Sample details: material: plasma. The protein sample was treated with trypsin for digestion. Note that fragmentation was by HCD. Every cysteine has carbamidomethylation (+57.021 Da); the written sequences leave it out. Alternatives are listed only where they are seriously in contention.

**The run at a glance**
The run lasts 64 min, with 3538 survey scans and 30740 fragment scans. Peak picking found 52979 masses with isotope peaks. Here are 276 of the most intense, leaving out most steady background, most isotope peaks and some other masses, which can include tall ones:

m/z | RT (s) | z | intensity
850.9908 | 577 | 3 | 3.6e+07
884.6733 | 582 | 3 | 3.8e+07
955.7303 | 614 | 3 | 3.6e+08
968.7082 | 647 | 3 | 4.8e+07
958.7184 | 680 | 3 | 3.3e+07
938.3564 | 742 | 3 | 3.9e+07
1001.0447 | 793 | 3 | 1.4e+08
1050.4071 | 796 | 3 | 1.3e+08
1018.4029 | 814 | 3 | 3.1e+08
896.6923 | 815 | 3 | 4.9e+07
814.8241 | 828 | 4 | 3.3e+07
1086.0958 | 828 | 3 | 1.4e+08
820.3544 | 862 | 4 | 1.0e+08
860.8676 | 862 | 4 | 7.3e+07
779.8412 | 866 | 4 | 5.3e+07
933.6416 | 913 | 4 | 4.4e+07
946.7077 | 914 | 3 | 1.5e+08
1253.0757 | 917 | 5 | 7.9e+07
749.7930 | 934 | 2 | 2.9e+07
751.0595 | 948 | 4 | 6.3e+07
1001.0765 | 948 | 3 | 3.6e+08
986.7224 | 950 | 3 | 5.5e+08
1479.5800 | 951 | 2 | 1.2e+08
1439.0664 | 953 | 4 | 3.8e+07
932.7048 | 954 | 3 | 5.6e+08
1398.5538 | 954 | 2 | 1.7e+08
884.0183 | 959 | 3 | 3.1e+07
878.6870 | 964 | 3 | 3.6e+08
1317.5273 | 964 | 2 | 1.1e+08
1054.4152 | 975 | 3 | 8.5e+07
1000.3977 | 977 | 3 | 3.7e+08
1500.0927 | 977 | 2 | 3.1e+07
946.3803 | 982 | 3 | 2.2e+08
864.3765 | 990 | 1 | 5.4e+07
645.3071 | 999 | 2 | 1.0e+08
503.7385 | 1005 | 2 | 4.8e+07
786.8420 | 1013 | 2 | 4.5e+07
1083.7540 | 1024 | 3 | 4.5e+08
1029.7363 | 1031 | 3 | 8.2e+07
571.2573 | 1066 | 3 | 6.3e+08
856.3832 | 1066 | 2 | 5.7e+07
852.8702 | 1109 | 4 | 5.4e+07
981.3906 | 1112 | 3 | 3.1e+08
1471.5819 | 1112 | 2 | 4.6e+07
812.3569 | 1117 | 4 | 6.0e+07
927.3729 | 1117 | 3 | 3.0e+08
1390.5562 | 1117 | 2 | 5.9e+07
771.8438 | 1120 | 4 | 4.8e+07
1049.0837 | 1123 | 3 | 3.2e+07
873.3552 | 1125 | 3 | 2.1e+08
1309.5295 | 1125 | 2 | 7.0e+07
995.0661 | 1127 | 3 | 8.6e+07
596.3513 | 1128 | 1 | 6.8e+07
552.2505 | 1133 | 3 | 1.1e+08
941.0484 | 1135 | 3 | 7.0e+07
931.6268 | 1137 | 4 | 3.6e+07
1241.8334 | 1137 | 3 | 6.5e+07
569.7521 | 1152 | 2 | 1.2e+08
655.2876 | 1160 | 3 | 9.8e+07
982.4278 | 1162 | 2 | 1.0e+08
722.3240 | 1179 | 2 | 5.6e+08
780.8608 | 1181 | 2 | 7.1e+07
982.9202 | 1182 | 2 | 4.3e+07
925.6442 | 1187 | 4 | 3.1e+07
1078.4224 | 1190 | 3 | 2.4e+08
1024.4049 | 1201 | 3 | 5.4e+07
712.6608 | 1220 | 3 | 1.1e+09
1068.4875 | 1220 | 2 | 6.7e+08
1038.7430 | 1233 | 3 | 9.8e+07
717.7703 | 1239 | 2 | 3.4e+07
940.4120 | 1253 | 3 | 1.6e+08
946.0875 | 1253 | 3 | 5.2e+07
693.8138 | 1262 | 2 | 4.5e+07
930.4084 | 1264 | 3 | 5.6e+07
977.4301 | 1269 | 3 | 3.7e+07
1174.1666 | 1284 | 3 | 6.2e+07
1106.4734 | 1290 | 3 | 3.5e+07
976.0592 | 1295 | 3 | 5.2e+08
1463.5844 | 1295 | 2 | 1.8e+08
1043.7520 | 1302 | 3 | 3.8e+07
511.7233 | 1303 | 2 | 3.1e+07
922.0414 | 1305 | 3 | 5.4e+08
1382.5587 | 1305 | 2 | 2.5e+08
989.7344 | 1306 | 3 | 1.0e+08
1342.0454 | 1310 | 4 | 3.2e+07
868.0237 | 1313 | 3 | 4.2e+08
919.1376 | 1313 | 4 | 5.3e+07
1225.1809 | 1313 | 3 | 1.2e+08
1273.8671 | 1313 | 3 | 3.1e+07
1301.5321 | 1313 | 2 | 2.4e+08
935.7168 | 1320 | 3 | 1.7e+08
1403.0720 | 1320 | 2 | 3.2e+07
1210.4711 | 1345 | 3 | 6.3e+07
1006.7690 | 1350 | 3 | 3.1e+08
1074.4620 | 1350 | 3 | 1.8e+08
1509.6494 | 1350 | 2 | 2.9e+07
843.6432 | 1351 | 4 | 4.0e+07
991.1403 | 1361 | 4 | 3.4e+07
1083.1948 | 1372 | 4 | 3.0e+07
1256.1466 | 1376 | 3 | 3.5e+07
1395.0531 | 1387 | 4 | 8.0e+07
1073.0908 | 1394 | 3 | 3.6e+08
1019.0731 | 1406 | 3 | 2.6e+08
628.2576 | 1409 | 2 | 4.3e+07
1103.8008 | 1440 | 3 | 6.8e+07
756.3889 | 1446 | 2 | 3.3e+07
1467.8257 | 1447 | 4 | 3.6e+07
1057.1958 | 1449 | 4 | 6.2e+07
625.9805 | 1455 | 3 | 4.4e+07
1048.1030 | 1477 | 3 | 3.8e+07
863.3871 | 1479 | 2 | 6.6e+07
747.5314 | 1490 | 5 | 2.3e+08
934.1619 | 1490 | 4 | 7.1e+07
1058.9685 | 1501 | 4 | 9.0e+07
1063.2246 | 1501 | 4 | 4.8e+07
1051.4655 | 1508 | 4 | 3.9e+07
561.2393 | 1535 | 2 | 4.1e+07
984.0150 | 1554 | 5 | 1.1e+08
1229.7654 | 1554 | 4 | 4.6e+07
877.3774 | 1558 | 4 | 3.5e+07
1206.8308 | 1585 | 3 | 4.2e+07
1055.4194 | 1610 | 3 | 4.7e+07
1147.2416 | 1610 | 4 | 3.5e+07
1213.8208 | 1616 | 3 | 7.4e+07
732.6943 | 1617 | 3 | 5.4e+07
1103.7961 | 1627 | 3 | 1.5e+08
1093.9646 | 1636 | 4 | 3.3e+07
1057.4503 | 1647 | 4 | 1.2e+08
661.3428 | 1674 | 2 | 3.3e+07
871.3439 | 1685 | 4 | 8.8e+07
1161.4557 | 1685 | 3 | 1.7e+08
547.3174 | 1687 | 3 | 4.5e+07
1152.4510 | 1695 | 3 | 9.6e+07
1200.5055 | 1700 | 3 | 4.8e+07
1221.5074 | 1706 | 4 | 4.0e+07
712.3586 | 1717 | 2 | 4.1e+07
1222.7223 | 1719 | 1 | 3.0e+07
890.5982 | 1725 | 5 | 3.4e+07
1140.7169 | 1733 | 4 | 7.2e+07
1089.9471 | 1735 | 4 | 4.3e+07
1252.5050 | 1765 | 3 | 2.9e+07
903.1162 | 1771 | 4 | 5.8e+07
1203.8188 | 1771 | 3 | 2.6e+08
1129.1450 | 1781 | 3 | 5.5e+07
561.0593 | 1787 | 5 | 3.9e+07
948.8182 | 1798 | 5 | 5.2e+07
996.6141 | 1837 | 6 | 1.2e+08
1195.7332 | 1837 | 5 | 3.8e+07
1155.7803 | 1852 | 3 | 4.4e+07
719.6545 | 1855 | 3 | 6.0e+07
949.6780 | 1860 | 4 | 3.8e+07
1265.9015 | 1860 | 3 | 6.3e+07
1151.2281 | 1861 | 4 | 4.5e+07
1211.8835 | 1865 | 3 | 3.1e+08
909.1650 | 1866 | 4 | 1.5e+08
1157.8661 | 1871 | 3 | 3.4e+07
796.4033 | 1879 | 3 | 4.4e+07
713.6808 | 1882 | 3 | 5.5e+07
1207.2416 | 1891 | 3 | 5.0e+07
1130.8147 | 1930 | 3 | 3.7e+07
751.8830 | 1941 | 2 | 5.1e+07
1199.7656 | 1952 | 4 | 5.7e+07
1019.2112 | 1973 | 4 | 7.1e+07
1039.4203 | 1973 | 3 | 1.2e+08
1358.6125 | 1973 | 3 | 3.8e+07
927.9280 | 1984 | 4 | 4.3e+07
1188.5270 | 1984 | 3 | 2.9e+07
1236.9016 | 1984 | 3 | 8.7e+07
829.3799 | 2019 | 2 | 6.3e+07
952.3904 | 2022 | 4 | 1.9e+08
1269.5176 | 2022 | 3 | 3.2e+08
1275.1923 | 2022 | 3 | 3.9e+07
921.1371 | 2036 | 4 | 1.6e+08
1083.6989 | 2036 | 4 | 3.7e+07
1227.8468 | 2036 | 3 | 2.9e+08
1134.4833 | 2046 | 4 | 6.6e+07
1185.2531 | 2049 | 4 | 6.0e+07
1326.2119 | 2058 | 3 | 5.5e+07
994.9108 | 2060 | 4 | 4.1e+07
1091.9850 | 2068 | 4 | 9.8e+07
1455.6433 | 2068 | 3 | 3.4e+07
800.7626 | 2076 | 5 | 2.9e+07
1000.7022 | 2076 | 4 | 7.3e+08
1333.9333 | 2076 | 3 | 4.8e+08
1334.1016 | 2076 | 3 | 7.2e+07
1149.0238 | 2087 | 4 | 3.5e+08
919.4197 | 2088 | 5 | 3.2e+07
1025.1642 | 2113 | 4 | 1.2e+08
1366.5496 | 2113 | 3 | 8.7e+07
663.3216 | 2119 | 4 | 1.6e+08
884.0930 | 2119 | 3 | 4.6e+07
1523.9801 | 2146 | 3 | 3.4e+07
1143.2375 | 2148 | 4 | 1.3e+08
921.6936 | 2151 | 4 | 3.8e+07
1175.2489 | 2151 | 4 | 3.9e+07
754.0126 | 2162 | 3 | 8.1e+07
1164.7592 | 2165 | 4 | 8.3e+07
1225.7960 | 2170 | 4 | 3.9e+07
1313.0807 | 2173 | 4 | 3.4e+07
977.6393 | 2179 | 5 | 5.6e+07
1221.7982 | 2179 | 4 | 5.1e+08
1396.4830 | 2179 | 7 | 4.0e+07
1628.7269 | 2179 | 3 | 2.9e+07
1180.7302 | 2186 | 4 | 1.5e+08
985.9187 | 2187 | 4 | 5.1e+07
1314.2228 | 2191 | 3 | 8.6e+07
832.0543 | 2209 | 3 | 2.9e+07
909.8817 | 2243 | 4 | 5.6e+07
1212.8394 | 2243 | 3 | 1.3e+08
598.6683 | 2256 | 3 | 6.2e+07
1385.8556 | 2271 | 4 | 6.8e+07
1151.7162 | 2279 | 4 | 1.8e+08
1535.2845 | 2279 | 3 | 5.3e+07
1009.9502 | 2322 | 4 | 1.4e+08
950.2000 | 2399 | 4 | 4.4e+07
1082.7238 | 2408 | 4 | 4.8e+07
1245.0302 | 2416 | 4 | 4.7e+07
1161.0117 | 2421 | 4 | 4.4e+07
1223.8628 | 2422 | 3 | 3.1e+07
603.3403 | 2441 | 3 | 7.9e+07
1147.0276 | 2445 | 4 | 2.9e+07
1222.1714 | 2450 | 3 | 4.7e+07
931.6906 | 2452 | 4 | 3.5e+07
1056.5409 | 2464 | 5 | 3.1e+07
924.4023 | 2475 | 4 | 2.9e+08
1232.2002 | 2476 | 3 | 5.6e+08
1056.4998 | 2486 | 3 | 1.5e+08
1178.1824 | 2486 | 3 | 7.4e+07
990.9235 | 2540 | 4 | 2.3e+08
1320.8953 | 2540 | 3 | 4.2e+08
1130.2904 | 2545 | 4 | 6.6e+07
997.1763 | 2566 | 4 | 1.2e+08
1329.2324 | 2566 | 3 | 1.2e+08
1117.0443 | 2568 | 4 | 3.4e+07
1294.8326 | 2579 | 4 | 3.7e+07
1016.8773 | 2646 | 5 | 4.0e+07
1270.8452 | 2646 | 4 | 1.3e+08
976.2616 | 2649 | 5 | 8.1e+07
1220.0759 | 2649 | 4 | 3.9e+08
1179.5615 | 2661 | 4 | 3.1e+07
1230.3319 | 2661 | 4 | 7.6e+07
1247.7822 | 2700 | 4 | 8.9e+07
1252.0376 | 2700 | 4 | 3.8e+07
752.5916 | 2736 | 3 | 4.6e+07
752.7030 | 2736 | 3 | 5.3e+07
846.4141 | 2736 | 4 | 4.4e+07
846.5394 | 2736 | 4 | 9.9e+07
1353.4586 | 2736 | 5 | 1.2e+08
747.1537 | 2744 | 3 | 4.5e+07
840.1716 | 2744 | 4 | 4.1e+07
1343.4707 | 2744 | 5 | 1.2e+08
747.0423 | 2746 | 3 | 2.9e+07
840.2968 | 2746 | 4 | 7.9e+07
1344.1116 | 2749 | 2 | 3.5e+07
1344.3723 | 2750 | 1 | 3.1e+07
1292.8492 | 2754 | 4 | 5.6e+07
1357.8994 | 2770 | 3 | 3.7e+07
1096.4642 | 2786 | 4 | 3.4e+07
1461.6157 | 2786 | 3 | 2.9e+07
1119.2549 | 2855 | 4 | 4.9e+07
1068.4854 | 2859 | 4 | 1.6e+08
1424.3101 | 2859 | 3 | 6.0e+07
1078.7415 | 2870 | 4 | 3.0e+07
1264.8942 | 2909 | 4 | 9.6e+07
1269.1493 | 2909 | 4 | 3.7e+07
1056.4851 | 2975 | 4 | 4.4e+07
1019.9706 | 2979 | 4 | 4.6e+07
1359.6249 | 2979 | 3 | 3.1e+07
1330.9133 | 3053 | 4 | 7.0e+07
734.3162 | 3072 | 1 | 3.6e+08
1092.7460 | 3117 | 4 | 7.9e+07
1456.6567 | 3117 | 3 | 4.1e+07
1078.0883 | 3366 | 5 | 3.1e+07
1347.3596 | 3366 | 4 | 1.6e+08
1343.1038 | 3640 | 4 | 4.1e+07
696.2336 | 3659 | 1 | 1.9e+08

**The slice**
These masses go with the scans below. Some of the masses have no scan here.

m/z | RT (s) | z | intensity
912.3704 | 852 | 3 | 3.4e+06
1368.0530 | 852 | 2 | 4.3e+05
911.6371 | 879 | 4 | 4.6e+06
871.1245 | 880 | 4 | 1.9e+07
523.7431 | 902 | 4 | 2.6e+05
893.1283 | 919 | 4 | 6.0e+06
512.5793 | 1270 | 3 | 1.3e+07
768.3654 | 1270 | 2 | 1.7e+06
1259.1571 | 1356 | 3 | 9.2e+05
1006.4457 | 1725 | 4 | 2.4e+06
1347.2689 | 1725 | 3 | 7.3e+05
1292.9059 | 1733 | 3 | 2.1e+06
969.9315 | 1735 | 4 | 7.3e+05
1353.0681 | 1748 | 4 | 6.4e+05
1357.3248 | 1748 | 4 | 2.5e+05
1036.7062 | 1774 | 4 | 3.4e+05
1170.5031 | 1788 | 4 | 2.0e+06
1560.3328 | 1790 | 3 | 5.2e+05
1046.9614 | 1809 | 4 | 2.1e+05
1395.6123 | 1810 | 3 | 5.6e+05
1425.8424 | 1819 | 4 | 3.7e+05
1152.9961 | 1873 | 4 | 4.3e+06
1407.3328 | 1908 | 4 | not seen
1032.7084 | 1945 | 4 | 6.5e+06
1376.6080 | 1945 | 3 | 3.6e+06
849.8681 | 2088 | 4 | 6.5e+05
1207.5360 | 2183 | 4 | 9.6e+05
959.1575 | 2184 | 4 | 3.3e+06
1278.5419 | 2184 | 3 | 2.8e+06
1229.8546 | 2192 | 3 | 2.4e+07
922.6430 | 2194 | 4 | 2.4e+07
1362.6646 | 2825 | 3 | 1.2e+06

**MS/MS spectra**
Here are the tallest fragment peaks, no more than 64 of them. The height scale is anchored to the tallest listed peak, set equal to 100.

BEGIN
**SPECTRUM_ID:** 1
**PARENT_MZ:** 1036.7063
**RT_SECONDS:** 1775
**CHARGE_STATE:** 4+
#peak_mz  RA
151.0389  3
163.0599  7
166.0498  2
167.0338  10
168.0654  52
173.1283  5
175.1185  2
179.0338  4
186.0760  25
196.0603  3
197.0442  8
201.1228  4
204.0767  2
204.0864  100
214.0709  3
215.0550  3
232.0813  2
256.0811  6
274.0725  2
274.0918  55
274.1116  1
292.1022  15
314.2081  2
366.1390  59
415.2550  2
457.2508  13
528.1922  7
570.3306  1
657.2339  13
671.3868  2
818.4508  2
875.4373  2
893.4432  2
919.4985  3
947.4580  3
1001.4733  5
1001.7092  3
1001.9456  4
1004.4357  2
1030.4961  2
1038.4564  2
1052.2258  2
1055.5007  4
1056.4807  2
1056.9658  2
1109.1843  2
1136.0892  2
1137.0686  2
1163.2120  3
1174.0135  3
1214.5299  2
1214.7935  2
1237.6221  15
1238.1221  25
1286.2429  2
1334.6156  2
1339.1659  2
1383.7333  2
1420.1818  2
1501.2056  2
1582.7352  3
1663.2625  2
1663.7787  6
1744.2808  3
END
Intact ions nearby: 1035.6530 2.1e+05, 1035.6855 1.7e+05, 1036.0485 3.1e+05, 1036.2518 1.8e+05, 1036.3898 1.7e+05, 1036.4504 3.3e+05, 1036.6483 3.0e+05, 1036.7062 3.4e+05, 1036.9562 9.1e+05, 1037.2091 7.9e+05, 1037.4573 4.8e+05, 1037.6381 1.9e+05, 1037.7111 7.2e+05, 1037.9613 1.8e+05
Ranked matches:
- TVLTPATNHM[+15.9949]GN[+1872.6505]VTFTIPANR (90%)
Peak labels:
y1	175.1185
y4	457.2508
y5	570.3306
y6	671.3868
y7	818.4508
y8	919.4985
b2	201.1228
b3	314.2081
b4	415.2550
a2	173.1283
oxonium HexNAc-2H2O	168.0654
oxonium HexNAc-H2O	186.0760
oxonium HexNAc	204.0864
oxonium NeuAc-H2O	274.0918
oxonium NeuAc	292.1022
oxonium HexHexNAc	366.1390
oxonium Hex2HexNAc	528.1922
oxonium HexHexNAcNeuAc	657.2339
Y0²⁺	1136.0892
Y1²⁺	1237.6221
Y2²⁺	1339.1659
Y3²⁺	1420.1818
Y4²⁺	1501.2056
Y1²⁺+i	1238.1221

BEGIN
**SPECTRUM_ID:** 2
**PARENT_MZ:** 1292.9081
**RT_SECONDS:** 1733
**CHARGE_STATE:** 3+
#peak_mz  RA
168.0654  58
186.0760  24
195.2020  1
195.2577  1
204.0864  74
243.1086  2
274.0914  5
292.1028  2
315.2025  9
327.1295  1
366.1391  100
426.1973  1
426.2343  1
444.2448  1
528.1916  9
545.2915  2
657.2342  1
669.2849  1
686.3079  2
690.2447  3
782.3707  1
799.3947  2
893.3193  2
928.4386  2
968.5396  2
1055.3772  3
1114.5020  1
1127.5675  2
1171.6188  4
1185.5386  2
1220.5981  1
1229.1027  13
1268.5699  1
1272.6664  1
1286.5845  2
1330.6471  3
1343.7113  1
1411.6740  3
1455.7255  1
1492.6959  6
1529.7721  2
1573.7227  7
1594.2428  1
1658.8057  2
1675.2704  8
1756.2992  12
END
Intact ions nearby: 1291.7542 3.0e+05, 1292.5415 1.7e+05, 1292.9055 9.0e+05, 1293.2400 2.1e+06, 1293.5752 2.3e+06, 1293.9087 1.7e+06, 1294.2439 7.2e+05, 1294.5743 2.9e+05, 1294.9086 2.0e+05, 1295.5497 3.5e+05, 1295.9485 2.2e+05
Ranked matches:
- ADGTVNQIEGEATPVNLTEPAK carrying about 1623 Da of N-glycan of unsettled composition (90%)
Peak labels:
y3	315.2025
y4	444.2448
y5	545.2915
y9	968.5396
y14	1455.7255
b7	686.3079
b8	799.3947
b9	928.4386
b11	1114.5020
b12	1185.5386
b13	1286.5845
y4-H2O	426.2343
b4-H2O	327.1295
b5-H2O	426.1973
b7-NH3	669.2849
b8-NH3	782.3707
b13-H2O	1268.5699
oxonium HexNAc-2H2O	168.0654
oxonium HexNAc-H2O	186.0760
oxonium HexNAc	204.0864
oxonium HexHexNAc	366.1391
oxonium Hex2HexNAc	528.1916
Y0²⁺	1127.5675
Y1²⁺	1229.1027
Y2²⁺	1330.6471
Y3²⁺	1411.6740
Y4²⁺	1492.6959
Y5²⁺	1573.7227
int(NQ)	243.1086

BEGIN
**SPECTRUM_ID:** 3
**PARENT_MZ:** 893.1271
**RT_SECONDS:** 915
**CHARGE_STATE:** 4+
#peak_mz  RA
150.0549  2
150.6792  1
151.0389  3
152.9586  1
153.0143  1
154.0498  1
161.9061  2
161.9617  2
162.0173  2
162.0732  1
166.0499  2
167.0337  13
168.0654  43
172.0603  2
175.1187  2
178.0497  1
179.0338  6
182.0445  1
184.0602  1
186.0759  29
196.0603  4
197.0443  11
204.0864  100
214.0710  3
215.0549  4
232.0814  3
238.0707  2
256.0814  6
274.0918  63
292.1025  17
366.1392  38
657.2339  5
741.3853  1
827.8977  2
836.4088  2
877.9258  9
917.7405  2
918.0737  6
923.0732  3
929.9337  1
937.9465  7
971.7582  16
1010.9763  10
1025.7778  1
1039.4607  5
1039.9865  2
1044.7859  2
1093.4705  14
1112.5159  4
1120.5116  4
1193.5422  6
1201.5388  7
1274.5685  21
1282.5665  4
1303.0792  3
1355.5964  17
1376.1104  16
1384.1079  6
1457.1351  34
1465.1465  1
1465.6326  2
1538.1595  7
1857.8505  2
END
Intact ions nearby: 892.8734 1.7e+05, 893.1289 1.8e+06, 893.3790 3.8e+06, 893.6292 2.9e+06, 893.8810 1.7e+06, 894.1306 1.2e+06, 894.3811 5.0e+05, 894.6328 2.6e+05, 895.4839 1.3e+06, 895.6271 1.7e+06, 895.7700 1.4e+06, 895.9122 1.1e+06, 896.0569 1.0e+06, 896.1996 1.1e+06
Ranked matches: unassigned

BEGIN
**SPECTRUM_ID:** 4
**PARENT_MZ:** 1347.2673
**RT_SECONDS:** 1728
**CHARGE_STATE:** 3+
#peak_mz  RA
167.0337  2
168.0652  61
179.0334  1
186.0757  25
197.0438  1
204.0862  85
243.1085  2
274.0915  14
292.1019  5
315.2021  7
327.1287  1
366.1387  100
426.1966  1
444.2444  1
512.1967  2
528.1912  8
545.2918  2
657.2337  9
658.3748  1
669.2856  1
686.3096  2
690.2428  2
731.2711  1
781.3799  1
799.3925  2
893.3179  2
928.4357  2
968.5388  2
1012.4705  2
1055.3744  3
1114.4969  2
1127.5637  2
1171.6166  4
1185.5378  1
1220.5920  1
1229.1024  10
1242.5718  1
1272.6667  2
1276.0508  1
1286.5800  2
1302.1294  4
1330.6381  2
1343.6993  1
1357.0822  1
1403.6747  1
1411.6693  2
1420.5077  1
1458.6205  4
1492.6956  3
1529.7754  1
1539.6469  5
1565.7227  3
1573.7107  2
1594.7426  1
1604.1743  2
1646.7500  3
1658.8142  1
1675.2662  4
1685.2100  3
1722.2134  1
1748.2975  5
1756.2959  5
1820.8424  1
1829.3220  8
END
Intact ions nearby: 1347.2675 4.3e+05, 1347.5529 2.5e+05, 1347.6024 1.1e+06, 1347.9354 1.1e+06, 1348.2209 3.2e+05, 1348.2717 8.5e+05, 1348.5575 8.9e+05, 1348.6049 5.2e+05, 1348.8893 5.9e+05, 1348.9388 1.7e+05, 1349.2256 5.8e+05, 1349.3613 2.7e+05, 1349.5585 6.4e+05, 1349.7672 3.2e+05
Ranked matches:
- ADGTVNQIEGEATPVNLTEPAK carrying about 1785 Da of N-glycan of unsettled composition, taking the precursor as the M+1 isotope peak (90%)
Peak labels:
y3	315.2021
y4	444.2444
y5	545.2918
y6	658.3748
y9	968.5388
b7	686.3096
b8	799.3925
b9	928.4357
b11	1114.4969
b12	1185.5378
b13	1286.5800
b4-H2O	327.1287
b5-H2O	426.1966
b7-NH3	669.2856
b8-H2O	781.3799
oxonium HexNAc-2H2O	168.0652
oxonium HexNAc-H2O	186.0757
oxonium HexNAc	204.0862
oxonium HexHexNAc	366.1387
oxonium Hex2HexNAc	528.1912
Y0²⁺	1127.5637
Y1²⁺	1229.1024
Y2²⁺	1330.6381
Y3²⁺	1411.6693
Y4²⁺	1492.6956
Y5²⁺	1573.7107
int(NQ)	243.1085

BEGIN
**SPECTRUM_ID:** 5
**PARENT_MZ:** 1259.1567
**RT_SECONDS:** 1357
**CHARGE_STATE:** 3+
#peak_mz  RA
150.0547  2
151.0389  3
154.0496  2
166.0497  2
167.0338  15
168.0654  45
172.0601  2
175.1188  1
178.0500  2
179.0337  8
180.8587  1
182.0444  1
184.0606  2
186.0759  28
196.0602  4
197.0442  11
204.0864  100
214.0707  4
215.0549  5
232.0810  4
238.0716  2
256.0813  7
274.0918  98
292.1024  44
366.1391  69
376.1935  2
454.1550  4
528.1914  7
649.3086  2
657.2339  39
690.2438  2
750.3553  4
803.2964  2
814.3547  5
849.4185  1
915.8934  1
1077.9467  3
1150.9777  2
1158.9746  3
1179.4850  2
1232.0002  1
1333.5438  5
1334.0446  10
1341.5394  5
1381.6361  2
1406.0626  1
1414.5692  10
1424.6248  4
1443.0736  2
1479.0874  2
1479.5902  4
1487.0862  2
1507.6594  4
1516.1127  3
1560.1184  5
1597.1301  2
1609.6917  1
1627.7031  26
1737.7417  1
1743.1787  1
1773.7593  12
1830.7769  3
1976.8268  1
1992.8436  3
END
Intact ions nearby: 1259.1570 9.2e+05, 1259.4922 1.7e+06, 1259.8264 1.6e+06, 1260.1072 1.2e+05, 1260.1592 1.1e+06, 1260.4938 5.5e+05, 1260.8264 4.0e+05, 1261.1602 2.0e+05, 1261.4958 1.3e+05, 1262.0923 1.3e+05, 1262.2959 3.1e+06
Ranked matches: unidentified

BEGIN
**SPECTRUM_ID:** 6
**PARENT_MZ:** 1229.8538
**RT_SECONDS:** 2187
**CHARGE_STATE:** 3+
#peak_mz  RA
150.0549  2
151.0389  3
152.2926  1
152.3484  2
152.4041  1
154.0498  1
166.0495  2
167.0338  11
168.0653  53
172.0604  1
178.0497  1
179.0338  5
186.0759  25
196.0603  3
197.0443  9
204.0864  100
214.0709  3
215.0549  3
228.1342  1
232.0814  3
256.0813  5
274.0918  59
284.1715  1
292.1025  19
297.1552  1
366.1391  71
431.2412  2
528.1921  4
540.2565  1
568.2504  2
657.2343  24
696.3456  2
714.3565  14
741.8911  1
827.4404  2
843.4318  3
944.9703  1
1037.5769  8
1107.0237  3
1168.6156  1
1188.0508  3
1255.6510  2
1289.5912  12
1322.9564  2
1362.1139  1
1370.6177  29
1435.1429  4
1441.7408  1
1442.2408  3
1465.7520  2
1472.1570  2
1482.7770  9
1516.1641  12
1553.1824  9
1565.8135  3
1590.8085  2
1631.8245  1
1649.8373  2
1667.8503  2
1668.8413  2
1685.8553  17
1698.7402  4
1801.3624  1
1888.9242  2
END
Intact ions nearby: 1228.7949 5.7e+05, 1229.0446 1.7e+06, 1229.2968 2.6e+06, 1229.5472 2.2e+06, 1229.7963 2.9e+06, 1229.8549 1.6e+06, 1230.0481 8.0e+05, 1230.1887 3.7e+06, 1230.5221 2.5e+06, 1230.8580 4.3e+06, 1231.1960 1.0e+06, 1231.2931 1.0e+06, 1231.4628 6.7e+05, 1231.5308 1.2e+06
Ranked matches:
- N[+2204.7724]LSMPLLPADFHK (90%)
Peak labels:
y2	284.1715
y3	431.2412
y6	714.3565
y7	827.4404
y9	1037.5769
y10	1168.6156
y11	1255.6510
b2	228.1342
y6-H2O	696.3456
b3-H2O	297.1552
oxonium HexNAc-2H2O	168.0653
oxonium HexNAc-H2O	186.0759
oxonium HexNAc	204.0864
oxonium NeuAc-H2O	274.0918
oxonium NeuAc	292.1025
oxonium HexHexNAc	366.1391
oxonium Hex2HexNAc	528.1921
oxonium HexHexNAcNeuAc	657.2343
Y0²⁺	741.8911
Y1²⁺	843.4318
Y2²⁺	944.9703
Y4²⁺	1107.0237
Y5²⁺	1188.0508
Y0	1482.7770
Y1	1685.8553
Y2	1888.9242
int(PADFH)	568.2504

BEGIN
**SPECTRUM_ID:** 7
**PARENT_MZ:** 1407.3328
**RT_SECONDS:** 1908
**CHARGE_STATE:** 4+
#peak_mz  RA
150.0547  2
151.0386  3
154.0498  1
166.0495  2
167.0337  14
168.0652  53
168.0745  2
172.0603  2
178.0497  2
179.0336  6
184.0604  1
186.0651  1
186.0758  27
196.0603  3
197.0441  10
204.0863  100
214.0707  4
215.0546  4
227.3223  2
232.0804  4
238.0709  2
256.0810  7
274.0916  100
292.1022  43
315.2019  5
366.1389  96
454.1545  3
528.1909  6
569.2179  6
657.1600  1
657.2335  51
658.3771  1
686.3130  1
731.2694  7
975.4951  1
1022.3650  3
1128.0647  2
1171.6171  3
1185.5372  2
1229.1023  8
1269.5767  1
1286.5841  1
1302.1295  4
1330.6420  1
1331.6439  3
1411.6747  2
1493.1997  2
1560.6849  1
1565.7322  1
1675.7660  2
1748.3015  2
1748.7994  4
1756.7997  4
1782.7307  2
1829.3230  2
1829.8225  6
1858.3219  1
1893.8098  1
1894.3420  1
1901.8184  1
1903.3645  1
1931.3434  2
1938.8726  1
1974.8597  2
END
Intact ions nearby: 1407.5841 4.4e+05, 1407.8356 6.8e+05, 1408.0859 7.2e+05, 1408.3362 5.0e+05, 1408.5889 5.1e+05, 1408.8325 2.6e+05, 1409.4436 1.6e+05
Ranked matches:
- ADGTVNQIEGEATPVN[+3372.1902]LTEPAK (90%)
Peak labels:
y3	315.2019
y6	658.3771
b7	686.3130
b12	1185.5372
b13	1286.5841
oxonium HexNAc-2H2O	168.0652
oxonium HexNAc-H2O	186.0758
oxonium HexNAc	204.0863
oxonium NeuAc-H2O	274.0916
oxonium NeuAc	292.1022
oxonium HexHexNAc	366.1389
oxonium Hex2HexNAc	528.1909
oxonium HexHexNAcNeuAc	657.2335
Y1²⁺	1229.1023
Y1+Fuc²⁺	1302.1295
Y2²⁺	1330.6420
Y3²⁺	1411.6747

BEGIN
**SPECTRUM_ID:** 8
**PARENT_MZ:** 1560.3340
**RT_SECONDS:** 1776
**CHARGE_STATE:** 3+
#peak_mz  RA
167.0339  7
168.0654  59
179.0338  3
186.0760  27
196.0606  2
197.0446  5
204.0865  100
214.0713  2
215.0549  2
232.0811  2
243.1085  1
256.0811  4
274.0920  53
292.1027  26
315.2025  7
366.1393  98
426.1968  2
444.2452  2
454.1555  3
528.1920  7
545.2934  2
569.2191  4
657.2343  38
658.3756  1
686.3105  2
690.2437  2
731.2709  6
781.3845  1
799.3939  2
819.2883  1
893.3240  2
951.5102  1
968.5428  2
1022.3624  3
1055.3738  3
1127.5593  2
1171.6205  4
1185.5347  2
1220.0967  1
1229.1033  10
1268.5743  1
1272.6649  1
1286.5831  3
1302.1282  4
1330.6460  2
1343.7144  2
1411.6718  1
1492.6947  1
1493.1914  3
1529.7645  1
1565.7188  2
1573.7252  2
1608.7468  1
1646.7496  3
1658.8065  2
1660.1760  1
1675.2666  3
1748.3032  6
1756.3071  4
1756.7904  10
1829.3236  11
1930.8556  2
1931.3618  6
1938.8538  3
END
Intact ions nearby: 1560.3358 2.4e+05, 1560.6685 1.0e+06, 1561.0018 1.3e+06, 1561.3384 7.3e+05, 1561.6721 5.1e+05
Ranked matches:
- ADGTVNQIEGEATPVN[+2424.8671]LTEPAK (90%)
Peak labels:
y3	315.2025
y4	444.2452
y5	545.2934
y6	658.3756
y9	968.5428
b7	686.3105
b8	799.3939
b12	1185.5347
b13	1286.5831
y9-NH3	951.5102
b5-H2O	426.1968
b8-H2O	781.3845
b13-H2O	1268.5743
oxonium HexNAc-2H2O	168.0654
oxonium HexNAc-H2O	186.0760
oxonium HexNAc	204.0865
oxonium NeuAc-H2O	274.0920
oxonium NeuAc	292.1027
oxonium HexHexNAc	366.1393
oxonium Hex2HexNAc	528.1920
oxonium HexHexNAcNeuAc	657.2343
Y0²⁺	1127.5593
Y1²⁺	1229.1033
Y1+Fuc²⁺	1302.1282
Y2²⁺	1330.6460
Y3²⁺	1411.6718
Y4²⁺	1492.6947
Y5²⁺	1573.7252
int(NQ)	243.1085
Y4²⁺+i	1493.1914

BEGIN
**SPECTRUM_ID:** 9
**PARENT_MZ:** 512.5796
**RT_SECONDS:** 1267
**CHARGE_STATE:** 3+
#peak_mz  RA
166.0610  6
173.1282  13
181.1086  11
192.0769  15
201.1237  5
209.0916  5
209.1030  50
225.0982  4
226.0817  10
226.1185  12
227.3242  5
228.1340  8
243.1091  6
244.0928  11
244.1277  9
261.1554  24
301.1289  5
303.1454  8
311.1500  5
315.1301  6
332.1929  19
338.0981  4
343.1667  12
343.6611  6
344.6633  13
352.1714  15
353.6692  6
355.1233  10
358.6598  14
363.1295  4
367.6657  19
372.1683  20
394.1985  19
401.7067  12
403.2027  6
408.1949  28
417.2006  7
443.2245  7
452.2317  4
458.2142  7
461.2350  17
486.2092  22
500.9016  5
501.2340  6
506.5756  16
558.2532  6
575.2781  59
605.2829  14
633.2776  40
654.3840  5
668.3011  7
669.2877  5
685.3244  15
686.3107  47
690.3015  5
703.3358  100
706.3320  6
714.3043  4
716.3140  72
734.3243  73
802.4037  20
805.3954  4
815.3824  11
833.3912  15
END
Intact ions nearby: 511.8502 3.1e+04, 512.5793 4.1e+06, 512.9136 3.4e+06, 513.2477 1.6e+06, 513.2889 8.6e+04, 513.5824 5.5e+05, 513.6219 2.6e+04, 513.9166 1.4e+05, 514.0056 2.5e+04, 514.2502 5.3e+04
Ranked matches:
- AHYGGFTVQNEANK (99%)
Peak labels:
y2	261.1554
y3	332.1929
y4	461.2350
y5	575.2781
y6	703.3358
y6²⁺	352.1714
y7	802.4037
y7²⁺	401.7067
y8²⁺	452.2317
b2	209.1030
b3	372.1683
b5	486.2092
b6	633.2776
b7	734.3243
b7²⁺	367.6657
b8	833.3912
b8²⁺	417.2006
y2-NH3	244.1277
y4-H2O	443.2245
y5-NH3	558.2532
y6-H2O	685.3244
y6-NH3	686.3107
y6-H2O²⁺	343.1667
y6-NH3²⁺	343.6611
b7-H2O	716.3140
b7-H2O²⁺	358.6598
b8-H2O	815.3824
b8-H2O²⁺	408.1949
a2	181.1086
a5	458.2142
a6	605.2829
a7	706.3320
a8	805.3954
p-H2O³⁺	506.5756
int(TV-CO)	173.1282
int(TV)	201.1237
int(NE-H2O)	226.0817
int(VQ)	228.1340
int(QN)	243.1091
int(NE)	244.0928
int(HY)	301.1289
int(NEA)	315.1301

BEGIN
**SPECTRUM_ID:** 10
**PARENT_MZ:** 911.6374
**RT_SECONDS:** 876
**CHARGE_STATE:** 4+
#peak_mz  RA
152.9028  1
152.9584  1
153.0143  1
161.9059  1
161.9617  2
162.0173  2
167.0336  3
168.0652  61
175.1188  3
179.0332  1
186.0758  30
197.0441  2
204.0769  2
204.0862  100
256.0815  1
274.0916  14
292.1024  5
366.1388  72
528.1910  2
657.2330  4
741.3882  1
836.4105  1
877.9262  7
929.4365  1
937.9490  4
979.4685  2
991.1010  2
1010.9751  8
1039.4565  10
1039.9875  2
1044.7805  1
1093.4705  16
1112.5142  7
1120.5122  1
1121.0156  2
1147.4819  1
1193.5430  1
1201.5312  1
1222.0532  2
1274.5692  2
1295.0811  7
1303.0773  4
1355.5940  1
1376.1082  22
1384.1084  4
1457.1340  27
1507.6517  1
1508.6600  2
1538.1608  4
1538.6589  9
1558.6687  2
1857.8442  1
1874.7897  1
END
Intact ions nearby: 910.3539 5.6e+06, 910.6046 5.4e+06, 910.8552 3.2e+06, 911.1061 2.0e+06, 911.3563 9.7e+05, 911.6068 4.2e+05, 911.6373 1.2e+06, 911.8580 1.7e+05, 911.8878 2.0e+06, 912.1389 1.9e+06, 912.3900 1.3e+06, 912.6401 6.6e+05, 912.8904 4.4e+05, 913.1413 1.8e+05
Ranked matches: not identified

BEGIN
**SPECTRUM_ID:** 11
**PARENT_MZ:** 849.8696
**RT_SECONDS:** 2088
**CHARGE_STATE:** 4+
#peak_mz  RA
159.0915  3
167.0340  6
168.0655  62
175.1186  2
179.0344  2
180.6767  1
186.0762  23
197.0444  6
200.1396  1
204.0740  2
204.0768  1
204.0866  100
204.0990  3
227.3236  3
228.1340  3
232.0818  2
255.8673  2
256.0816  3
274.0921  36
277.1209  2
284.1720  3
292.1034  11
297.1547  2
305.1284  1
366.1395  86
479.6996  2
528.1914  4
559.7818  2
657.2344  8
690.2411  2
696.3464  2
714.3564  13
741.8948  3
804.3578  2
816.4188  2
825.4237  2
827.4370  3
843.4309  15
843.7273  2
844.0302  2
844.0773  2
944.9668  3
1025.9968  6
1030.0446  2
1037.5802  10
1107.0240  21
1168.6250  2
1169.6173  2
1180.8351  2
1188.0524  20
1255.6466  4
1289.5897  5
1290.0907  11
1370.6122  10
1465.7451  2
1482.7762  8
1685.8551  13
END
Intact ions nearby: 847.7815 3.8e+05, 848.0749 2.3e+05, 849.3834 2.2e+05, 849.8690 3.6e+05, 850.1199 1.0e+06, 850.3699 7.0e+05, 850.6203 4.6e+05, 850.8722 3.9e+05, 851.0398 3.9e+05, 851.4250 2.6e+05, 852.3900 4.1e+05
Ranked matches:
- N[+1913.6770]LSMPLLPADFHK (90%)
Peak labels:
y2	284.1720
y6	714.3564
y7	827.4370
y9	1037.5802
y10	1168.6250
y11	1255.6466
b2	228.1340
y6-H2O	696.3464
b3-H2O	297.1547
a2	200.1396
oxonium HexNAc-2H2O	168.0655
oxonium HexNAc-H2O	186.0762
oxonium HexNAc	204.0866
oxonium NeuAc-H2O	274.0921
oxonium NeuAc	292.1034
oxonium HexHexNAc	366.1395
oxonium Hex2HexNAc	528.1914
oxonium HexHexNAcNeuAc	657.2344
Y0²⁺	741.8948
Y1²⁺	843.4309
Y2²⁺	944.9668
Y3²⁺	1025.9968
Y4²⁺	1107.0240
Y5²⁺	1188.0524
Y0	1482.7762
Y1	1685.8551

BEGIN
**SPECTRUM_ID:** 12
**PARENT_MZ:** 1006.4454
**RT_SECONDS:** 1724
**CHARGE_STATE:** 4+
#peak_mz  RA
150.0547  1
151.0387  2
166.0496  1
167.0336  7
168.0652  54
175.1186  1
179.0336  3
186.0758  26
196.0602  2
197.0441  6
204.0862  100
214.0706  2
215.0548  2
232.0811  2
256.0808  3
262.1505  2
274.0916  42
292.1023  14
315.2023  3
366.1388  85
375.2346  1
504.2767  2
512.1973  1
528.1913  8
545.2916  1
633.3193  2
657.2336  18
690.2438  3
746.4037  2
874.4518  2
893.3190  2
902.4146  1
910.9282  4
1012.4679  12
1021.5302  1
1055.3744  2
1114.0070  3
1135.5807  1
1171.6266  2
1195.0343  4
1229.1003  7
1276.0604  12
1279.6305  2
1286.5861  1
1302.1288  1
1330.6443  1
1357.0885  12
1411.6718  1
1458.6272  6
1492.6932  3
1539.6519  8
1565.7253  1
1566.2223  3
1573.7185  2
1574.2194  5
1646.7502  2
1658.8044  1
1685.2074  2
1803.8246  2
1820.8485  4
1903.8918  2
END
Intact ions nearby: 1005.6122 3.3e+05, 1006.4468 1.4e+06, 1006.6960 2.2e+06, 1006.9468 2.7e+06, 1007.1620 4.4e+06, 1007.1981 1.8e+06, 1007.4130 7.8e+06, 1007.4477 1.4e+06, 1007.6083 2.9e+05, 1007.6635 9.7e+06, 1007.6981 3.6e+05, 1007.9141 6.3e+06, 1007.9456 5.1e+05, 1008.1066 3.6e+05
Ranked matches: unknown

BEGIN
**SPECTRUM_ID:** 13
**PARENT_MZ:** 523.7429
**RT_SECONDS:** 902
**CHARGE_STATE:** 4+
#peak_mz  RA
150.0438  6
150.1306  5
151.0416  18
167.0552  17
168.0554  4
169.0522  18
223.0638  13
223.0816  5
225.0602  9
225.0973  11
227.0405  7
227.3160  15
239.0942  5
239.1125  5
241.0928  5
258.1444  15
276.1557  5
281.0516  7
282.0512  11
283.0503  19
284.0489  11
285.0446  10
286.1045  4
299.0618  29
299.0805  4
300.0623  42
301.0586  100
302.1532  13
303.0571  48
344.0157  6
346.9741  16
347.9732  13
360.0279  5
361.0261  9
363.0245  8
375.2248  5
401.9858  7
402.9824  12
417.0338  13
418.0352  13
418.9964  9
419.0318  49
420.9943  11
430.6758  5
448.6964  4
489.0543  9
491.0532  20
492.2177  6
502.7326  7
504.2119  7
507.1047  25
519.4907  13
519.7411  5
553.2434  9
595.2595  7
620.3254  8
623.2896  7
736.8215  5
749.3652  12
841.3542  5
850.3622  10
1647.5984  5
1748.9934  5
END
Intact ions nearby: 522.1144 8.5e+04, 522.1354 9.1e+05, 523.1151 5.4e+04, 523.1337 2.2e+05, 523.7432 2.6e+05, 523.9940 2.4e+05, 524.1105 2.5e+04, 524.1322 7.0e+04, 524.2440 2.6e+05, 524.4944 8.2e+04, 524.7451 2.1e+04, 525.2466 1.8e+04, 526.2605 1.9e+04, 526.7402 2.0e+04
Ranked matches:
- SHRSYSCQVTHEGSTVEK (90%)
Peak labels:
y2	276.1557
y3	375.2248
y6	620.3254
y7	749.3652
y16³⁺	623.2896
b2	225.0973
b9²⁺	553.2434
b12²⁺	736.8215
y2-H2O	258.1444
y6-NH3²⁺	302.1532
b7-H2O²⁺	430.6758
b10-NH3²⁺	595.2595
b15-H2O²⁺	850.3622
p-NH3⁴⁺	519.4907
p-NH3⁴⁺+i	519.7411

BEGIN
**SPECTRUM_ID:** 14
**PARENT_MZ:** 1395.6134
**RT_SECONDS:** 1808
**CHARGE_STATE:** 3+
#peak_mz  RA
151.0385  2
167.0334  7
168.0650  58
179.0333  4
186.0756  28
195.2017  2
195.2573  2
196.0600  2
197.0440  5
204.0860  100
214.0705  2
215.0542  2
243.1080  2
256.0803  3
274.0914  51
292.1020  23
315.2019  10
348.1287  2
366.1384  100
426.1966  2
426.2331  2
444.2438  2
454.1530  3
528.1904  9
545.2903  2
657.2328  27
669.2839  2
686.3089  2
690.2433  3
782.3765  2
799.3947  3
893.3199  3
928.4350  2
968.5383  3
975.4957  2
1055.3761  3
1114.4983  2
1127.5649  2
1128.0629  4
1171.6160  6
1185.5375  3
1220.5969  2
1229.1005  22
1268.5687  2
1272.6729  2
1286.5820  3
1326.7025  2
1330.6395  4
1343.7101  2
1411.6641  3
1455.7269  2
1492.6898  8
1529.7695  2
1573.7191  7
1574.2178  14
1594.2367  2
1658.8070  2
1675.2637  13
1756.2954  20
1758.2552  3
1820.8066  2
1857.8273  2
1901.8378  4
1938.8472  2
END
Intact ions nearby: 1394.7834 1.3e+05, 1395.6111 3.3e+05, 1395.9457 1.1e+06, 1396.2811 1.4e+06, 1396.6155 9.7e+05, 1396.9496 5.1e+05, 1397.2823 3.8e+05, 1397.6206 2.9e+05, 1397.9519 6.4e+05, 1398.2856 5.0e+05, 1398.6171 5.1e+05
Ranked matches:
- ADGTVNQIEGEATPVNLTEPAK carrying about 1931 Da of N-glycan of unsettled composition (90%)
Peak labels:
y3	315.2019
y4	444.2438
y5	545.2903
y9	968.5383
y14	1455.7269
b7	686.3089
b8	799.3947
b9	928.4350
b11	1114.4983
b12	1185.5375
b13	1286.5820
y4-H2O	426.2331
b5-H2O	426.1966
b7-NH3	669.2839
b13-H2O	1268.5687
oxonium HexNAc-2H2O	168.0650
oxonium HexNAc-H2O	186.0756
oxonium HexNAc	204.0860
oxonium HexHexNAc	366.1384
oxonium Hex2HexNAc	528.1904
Y0²⁺	1127.5649
Y1²⁺	1229.1005
Y2²⁺	1330.6395
Y3²⁺	1411.6641
Y4²⁺	1492.6898
Y5²⁺	1573.7191
int(NQ)	243.1080
Y0²⁺+i	1128.0629
Y5²⁺+i	1574.2178

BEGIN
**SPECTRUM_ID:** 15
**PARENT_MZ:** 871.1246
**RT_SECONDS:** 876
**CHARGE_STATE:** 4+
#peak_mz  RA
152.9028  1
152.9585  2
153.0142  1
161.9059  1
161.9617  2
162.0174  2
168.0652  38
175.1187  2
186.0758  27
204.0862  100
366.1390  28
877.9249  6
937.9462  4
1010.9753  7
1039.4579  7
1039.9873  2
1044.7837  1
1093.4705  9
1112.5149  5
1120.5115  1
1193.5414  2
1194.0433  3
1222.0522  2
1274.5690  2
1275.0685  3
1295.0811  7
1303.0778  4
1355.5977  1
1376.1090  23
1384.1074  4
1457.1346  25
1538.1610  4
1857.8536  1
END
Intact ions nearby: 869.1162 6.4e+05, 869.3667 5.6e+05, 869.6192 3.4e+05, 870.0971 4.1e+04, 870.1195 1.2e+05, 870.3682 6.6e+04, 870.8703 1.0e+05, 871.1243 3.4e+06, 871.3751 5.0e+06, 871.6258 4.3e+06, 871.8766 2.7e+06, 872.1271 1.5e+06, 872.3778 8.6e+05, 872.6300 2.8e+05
Ranked matches: not identified

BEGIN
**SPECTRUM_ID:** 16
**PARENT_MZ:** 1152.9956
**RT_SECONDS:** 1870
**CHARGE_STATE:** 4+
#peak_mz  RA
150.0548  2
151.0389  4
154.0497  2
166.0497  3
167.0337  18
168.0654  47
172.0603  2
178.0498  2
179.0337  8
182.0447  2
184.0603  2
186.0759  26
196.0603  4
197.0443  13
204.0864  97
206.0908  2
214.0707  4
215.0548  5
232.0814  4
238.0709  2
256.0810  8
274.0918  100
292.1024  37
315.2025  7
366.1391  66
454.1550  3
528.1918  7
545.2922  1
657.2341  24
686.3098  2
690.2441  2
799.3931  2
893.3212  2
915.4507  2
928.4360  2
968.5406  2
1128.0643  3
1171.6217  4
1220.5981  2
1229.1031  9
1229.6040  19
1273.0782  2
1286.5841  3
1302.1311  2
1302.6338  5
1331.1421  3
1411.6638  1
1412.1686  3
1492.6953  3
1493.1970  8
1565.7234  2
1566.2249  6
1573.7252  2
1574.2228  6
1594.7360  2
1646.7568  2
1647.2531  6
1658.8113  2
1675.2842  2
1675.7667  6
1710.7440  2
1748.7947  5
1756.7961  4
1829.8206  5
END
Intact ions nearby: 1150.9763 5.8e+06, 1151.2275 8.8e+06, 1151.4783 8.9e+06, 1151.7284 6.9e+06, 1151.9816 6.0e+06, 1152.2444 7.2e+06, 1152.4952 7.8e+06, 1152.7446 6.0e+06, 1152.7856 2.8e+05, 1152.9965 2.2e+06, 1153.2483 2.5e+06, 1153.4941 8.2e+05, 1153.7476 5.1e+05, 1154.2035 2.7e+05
Ranked matches:
- ADGTVNQIEGEATPVNLTEPAK, glycosylated (about 2353 Da of glycan, composition uncertain), taking the precursor as the M+2 isotope peak (90%)
Peak labels:
y3	315.2025
y5	545.2922
y9	968.5406
b7	686.3098
b8	799.3931
b9	928.4360
b13	1286.5841
oxonium HexNAc-2H2O	168.0654
oxonium HexNAc-H2O	186.0759
oxonium HexNAc	204.0864
oxonium HexHexNAc	366.1391
oxonium Hex2HexNAc	528.1918
Y1²⁺	1229.1031
Y3²⁺	1411.6638
Y4²⁺	1492.6953
Y5²⁺	1573.7252
Y1²⁺+i	1229.6040
Y3²⁺+i	1412.1686
Y4²⁺+i	1493.1970
Y5²⁺+i	1574.2228

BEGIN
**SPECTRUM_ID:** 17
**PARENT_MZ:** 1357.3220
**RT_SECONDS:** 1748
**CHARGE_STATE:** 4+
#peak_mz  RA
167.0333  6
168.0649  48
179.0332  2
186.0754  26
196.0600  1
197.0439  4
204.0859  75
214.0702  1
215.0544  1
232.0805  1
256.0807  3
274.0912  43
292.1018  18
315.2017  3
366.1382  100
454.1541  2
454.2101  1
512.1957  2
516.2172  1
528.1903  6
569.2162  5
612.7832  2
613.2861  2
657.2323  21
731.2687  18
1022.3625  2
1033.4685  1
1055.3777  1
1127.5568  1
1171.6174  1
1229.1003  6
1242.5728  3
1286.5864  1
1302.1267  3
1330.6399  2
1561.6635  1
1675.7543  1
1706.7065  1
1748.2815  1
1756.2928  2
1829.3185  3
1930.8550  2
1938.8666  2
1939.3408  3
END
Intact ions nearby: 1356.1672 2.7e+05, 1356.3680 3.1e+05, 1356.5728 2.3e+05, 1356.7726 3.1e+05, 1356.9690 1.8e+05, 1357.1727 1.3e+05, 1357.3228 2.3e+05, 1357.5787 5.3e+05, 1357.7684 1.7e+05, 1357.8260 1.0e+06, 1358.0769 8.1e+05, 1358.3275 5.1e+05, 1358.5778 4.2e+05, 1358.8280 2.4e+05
Ranked matches: no peptide assigned

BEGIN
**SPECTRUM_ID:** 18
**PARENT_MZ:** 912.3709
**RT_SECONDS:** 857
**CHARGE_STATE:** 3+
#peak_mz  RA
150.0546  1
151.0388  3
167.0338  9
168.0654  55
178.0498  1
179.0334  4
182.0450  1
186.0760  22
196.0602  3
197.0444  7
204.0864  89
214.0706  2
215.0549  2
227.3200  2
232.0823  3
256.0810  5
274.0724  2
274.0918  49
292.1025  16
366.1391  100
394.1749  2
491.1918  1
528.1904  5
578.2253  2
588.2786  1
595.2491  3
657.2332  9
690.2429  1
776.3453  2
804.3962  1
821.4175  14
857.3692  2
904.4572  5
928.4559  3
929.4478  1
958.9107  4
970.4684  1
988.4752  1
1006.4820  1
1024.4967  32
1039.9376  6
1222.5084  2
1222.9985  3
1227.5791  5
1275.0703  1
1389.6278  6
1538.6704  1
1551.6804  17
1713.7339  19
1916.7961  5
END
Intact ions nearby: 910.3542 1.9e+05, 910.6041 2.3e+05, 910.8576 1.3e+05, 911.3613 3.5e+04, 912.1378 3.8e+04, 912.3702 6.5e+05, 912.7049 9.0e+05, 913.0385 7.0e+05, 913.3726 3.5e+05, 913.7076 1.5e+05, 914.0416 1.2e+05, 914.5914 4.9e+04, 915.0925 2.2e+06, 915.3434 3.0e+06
Ranked matches:
- LISN[+1913.6770]CSK (90%)
Peak labels:
y3	394.1749
y5	595.2491
b5	588.2786
y4-NH3	491.1918
y5-NH3	578.2253
oxonium HexNAc-2H2O	168.0654
oxonium HexNAc-H2O	186.0760
oxonium HexNAc	204.0864
oxonium NeuAc-H2O	274.0918
oxonium NeuAc	292.1025
oxonium HexHexNAc	366.1391
oxonium Hex2HexNAc	528.1904
oxonium HexHexNAcNeuAc	657.2332
Y4²⁺	776.3453
Y0	821.4175
Y5²⁺	857.3692
Y1	1024.4967
Y2	1227.5791
Y3	1389.6278
Y4	1551.6804
Y5	1713.7339

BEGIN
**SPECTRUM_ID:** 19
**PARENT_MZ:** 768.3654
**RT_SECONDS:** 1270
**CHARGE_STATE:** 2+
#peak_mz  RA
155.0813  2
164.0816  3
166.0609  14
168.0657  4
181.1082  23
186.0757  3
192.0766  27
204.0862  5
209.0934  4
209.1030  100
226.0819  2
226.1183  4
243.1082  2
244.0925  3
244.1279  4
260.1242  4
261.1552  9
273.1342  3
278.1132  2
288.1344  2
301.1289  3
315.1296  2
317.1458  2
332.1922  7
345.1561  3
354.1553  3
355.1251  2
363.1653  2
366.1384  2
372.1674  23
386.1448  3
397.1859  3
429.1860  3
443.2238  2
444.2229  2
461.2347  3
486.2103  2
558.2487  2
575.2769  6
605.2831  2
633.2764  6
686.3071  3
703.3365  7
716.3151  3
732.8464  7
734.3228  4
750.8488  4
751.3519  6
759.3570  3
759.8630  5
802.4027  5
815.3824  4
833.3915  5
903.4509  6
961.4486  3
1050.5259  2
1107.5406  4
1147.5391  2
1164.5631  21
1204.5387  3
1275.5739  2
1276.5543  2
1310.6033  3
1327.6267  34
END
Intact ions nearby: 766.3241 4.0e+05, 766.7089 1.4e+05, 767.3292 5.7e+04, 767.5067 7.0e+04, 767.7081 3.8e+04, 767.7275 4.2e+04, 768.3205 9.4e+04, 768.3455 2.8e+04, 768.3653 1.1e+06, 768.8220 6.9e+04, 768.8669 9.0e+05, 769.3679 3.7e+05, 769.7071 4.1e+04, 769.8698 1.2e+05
The same neutral mass as scan 9, at another charge and at about the same time. Recurring here: that scan's b7, b8, y2, y3, y4, y5, y6 and y7.
Ranked matches:
- AHYGGFTVQNEANK (99%)
Peak labels:
y2	261.1552
y3	332.1922
y4	461.2347
y5	575.2769
y6	703.3365
y7	802.4027
y8	903.4509
y9	1050.5259
y10	1107.5406
y11	1164.5631
y12	1327.6267
y13²⁺	732.8464
b2	209.1030
b3	372.1674
b4	429.1860
b5	486.2103
b6	633.2764
b7	734.3228
b8	833.3915
b9	961.4486
b11	1204.5387
b12	1275.5739
y2-NH3	244.1279
y4-H2O	443.2238
y5-NH3	558.2487
y6-NH3	686.3071
y11-NH3	1147.5391
y12-NH3	1310.6033
b3-H2O	354.1553
b7-H2O	716.3151
b8-H2O	815.3824
a2	181.1082
a6	605.2831
p-H2O²⁺	759.3570
int(NE-H2O)	226.0819
int(QN)	243.1082
int(NE)	244.0925
int(HY-CO)	273.1342
int(YGG)	278.1132
int(HY)	301.1289
int(NEA)	315.1296
int(GGFT)	363.1653
p-H2O²⁺+i	759.8630

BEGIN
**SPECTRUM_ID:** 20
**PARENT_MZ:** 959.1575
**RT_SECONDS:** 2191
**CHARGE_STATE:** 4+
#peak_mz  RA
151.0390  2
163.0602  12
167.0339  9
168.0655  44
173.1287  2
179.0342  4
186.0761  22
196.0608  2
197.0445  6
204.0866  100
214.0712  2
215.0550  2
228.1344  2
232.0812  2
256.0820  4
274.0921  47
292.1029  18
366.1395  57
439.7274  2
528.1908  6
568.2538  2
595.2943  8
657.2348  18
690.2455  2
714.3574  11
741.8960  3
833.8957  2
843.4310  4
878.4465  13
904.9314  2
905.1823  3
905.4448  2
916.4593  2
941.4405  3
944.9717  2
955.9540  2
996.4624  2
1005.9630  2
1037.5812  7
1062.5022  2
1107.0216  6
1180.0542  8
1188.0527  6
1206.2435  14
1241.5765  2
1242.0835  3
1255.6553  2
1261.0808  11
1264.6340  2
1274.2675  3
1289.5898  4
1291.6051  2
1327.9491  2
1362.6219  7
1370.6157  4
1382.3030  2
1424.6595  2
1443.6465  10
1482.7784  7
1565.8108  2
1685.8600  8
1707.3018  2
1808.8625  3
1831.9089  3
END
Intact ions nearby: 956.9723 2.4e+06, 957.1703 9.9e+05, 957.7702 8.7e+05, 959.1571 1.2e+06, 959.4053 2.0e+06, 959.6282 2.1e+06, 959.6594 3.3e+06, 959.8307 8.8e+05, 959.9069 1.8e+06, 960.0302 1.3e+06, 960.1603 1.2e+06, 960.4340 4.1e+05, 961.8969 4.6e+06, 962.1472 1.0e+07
Ranked matches:
- N[+2350.8304]LSMPLLPADFHK (90%)
Peak labels:
y6	714.3574
y9	1037.5812
y11	1255.6553
b2	228.1344
oxonium HexNAc-2H2O	168.0655
oxonium HexNAc-H2O	186.0761
oxonium HexNAc	204.0866
oxonium NeuAc-H2O	274.0921
oxonium NeuAc	292.1029
oxonium HexHexNAc	366.1395
oxonium Hex2HexNAc	528.1908
oxonium HexHexNAcNeuAc	657.2348
Y0²⁺	741.8960
Y1²⁺	843.4310
Y1+Fuc²⁺	916.4593
Y2²⁺	944.9717
Y4²⁺	1107.0216
Y5²⁺	1188.0527
Y0	1482.7784
Y1	1685.8600
Y1+Fuc	1831.9089
int(PADFH)	568.2538

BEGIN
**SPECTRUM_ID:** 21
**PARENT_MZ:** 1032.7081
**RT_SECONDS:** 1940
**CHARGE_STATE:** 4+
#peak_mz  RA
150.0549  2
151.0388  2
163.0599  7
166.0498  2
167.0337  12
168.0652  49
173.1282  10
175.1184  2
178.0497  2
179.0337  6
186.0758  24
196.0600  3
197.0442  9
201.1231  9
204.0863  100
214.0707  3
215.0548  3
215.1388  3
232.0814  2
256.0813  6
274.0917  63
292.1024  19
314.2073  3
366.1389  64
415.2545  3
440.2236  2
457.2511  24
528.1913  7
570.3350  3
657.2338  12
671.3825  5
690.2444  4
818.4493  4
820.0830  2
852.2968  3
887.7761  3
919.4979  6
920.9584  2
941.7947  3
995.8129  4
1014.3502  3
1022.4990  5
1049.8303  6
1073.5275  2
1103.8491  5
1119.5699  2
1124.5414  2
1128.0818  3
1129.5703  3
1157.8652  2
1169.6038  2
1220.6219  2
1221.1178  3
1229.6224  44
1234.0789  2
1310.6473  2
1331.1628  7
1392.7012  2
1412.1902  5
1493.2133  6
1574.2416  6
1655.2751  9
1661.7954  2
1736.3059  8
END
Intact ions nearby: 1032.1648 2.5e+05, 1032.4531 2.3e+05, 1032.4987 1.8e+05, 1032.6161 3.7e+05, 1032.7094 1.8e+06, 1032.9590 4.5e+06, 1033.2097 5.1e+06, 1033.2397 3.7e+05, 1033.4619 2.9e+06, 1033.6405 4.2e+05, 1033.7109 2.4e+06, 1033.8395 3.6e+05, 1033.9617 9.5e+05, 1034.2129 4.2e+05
Ranked matches:
- TVLTPATNHMGN[+1872.6505]VTFTIPANR (90%)
Peak labels:
y1	175.1184
y4	457.2511
y5	570.3350
y6	671.3825
y7	818.4493
y8	919.4979
y17²⁺	920.9584
b2	201.1231
b3	314.2073
b4	415.2545
y4-NH3	440.2236
a2	173.1282
oxonium HexNAc-2H2O	168.0652
oxonium HexNAc-H2O	186.0758
oxonium HexNAc	204.0863
oxonium NeuAc-H2O	274.0917
oxonium NeuAc	292.1024
oxonium HexHexNAc	366.1389
oxonium Hex2HexNAc	528.1913
oxonium HexHexNAcNeuAc	657.2338
Y1³⁺	820.0830
Y2³⁺	887.7761
Y3³⁺	941.7947
Y4³⁺	995.8129
Y5³⁺	1049.8303
Y0²⁺	1128.0818
Y1²⁺	1229.6224
Y2²⁺	1331.1628
Y3²⁺	1412.1902
Y4²⁺	1493.2133
Y5²⁺	1574.2416
int(LT)	215.1388

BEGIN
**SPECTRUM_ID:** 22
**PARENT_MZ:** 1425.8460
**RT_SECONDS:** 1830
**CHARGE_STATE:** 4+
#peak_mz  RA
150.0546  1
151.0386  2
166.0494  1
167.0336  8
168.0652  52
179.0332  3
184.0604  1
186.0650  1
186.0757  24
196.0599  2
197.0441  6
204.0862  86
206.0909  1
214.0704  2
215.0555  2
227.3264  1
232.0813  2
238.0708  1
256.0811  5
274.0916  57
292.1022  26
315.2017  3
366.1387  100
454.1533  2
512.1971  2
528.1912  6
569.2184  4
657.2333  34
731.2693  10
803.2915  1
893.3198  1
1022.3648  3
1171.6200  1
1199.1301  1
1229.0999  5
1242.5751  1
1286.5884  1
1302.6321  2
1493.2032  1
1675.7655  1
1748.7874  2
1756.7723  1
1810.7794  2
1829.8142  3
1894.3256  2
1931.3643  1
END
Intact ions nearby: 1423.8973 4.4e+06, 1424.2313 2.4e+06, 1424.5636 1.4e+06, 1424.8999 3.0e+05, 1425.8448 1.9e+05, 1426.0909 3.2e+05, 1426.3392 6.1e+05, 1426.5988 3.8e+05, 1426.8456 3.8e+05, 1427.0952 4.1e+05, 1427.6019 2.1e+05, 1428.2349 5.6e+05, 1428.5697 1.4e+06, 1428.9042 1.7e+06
Ranked matches: unassigned

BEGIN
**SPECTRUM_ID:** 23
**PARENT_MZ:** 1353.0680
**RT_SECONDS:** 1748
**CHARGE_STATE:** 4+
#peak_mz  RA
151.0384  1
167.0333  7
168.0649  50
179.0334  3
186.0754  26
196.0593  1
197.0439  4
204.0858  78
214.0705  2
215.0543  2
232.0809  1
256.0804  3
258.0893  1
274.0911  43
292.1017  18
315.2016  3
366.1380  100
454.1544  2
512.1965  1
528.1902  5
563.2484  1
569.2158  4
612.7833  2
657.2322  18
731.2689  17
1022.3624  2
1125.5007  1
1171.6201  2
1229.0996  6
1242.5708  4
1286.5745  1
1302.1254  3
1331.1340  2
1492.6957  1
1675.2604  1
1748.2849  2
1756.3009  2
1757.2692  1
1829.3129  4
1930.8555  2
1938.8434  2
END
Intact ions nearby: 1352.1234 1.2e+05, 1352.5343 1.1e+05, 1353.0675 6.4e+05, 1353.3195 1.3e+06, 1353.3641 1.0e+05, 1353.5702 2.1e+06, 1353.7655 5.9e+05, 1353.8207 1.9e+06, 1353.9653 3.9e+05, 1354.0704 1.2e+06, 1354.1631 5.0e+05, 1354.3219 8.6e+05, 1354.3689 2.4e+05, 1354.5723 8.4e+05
Ranked matches: unknown

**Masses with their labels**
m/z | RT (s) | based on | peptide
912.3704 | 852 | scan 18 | LISN[+1913.6770]CSK
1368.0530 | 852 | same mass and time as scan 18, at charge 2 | LISN[+1913.6770]CSK
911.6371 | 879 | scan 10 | unknown
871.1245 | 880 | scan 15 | unknown
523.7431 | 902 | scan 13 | SHRSYSCQVTHEGSTVEK
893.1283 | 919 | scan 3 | unknown
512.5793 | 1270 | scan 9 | AHYGGFTVQNEANK
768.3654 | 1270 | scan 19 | AHYGGFTVQNEANK
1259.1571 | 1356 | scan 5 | unknown
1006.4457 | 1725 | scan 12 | unknown
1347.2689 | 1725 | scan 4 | ADGTVNQIEGEATPVNLTEPAK carrying about 1785 Da of N-glycan of unsettled composition, taking the precursor as the M+1 isotope peak
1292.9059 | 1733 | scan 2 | ADGTVNQIEGEATPVNLTEPAK carrying about 1623 Da of N-glycan of unsettled composition
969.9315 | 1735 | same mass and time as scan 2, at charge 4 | ADGTVNQIEGEATPVNLTEPAK with an N-glycan of about 1623 Da, composition not settled
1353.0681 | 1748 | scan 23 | unknown
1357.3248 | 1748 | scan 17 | unknown
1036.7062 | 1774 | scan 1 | TVLTPATNHM[+15.9949]GN[+1872.6505]VTFTIPANR
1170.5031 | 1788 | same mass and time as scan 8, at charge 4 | ADGTVNQIEGEATPVN[+2424.8671]LTEPAK
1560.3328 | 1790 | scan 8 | ADGTVNQIEGEATPVN[+2424.8671]LTEPAK
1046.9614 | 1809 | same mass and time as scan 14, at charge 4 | ADGTVNQIEGEATPVNLTEPAK carrying about 1931 Da of N-glycan of unsettled composition
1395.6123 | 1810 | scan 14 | ADGTVNQIEGEATPVNLTEPAK, glycosylated (about 1931 Da of glycan, composition uncertain)
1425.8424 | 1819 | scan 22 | unknown
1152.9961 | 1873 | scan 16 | ADGTVNQIEGEATPVNLTEPAK with an N-glycan of about 2353 Da, composition not settled, taking the precursor as the M+2 isotope peak
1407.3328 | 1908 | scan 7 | ADGTVNQIEGEATPVN[+3372.1902]LTEPAK
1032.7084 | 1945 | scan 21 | TVLTPATNHMGN[+1872.6505]VTFTIPANR
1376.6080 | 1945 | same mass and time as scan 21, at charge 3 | TVLTPATNHMGN[+1872.6505]VTFTIPANR
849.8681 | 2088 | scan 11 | N[+1913.6770]LSMPLLPADFHK
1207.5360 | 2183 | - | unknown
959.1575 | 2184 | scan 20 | N[+2350.8304]LSMPLLPADFHK
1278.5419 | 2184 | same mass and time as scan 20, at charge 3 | N[+2350.8304]LSMPLLPADFHK
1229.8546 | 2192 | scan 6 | N[+2204.7724]LSMPLLPADFHK
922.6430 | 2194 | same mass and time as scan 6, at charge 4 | N[+2204.7724]LSMPLLPADFHK
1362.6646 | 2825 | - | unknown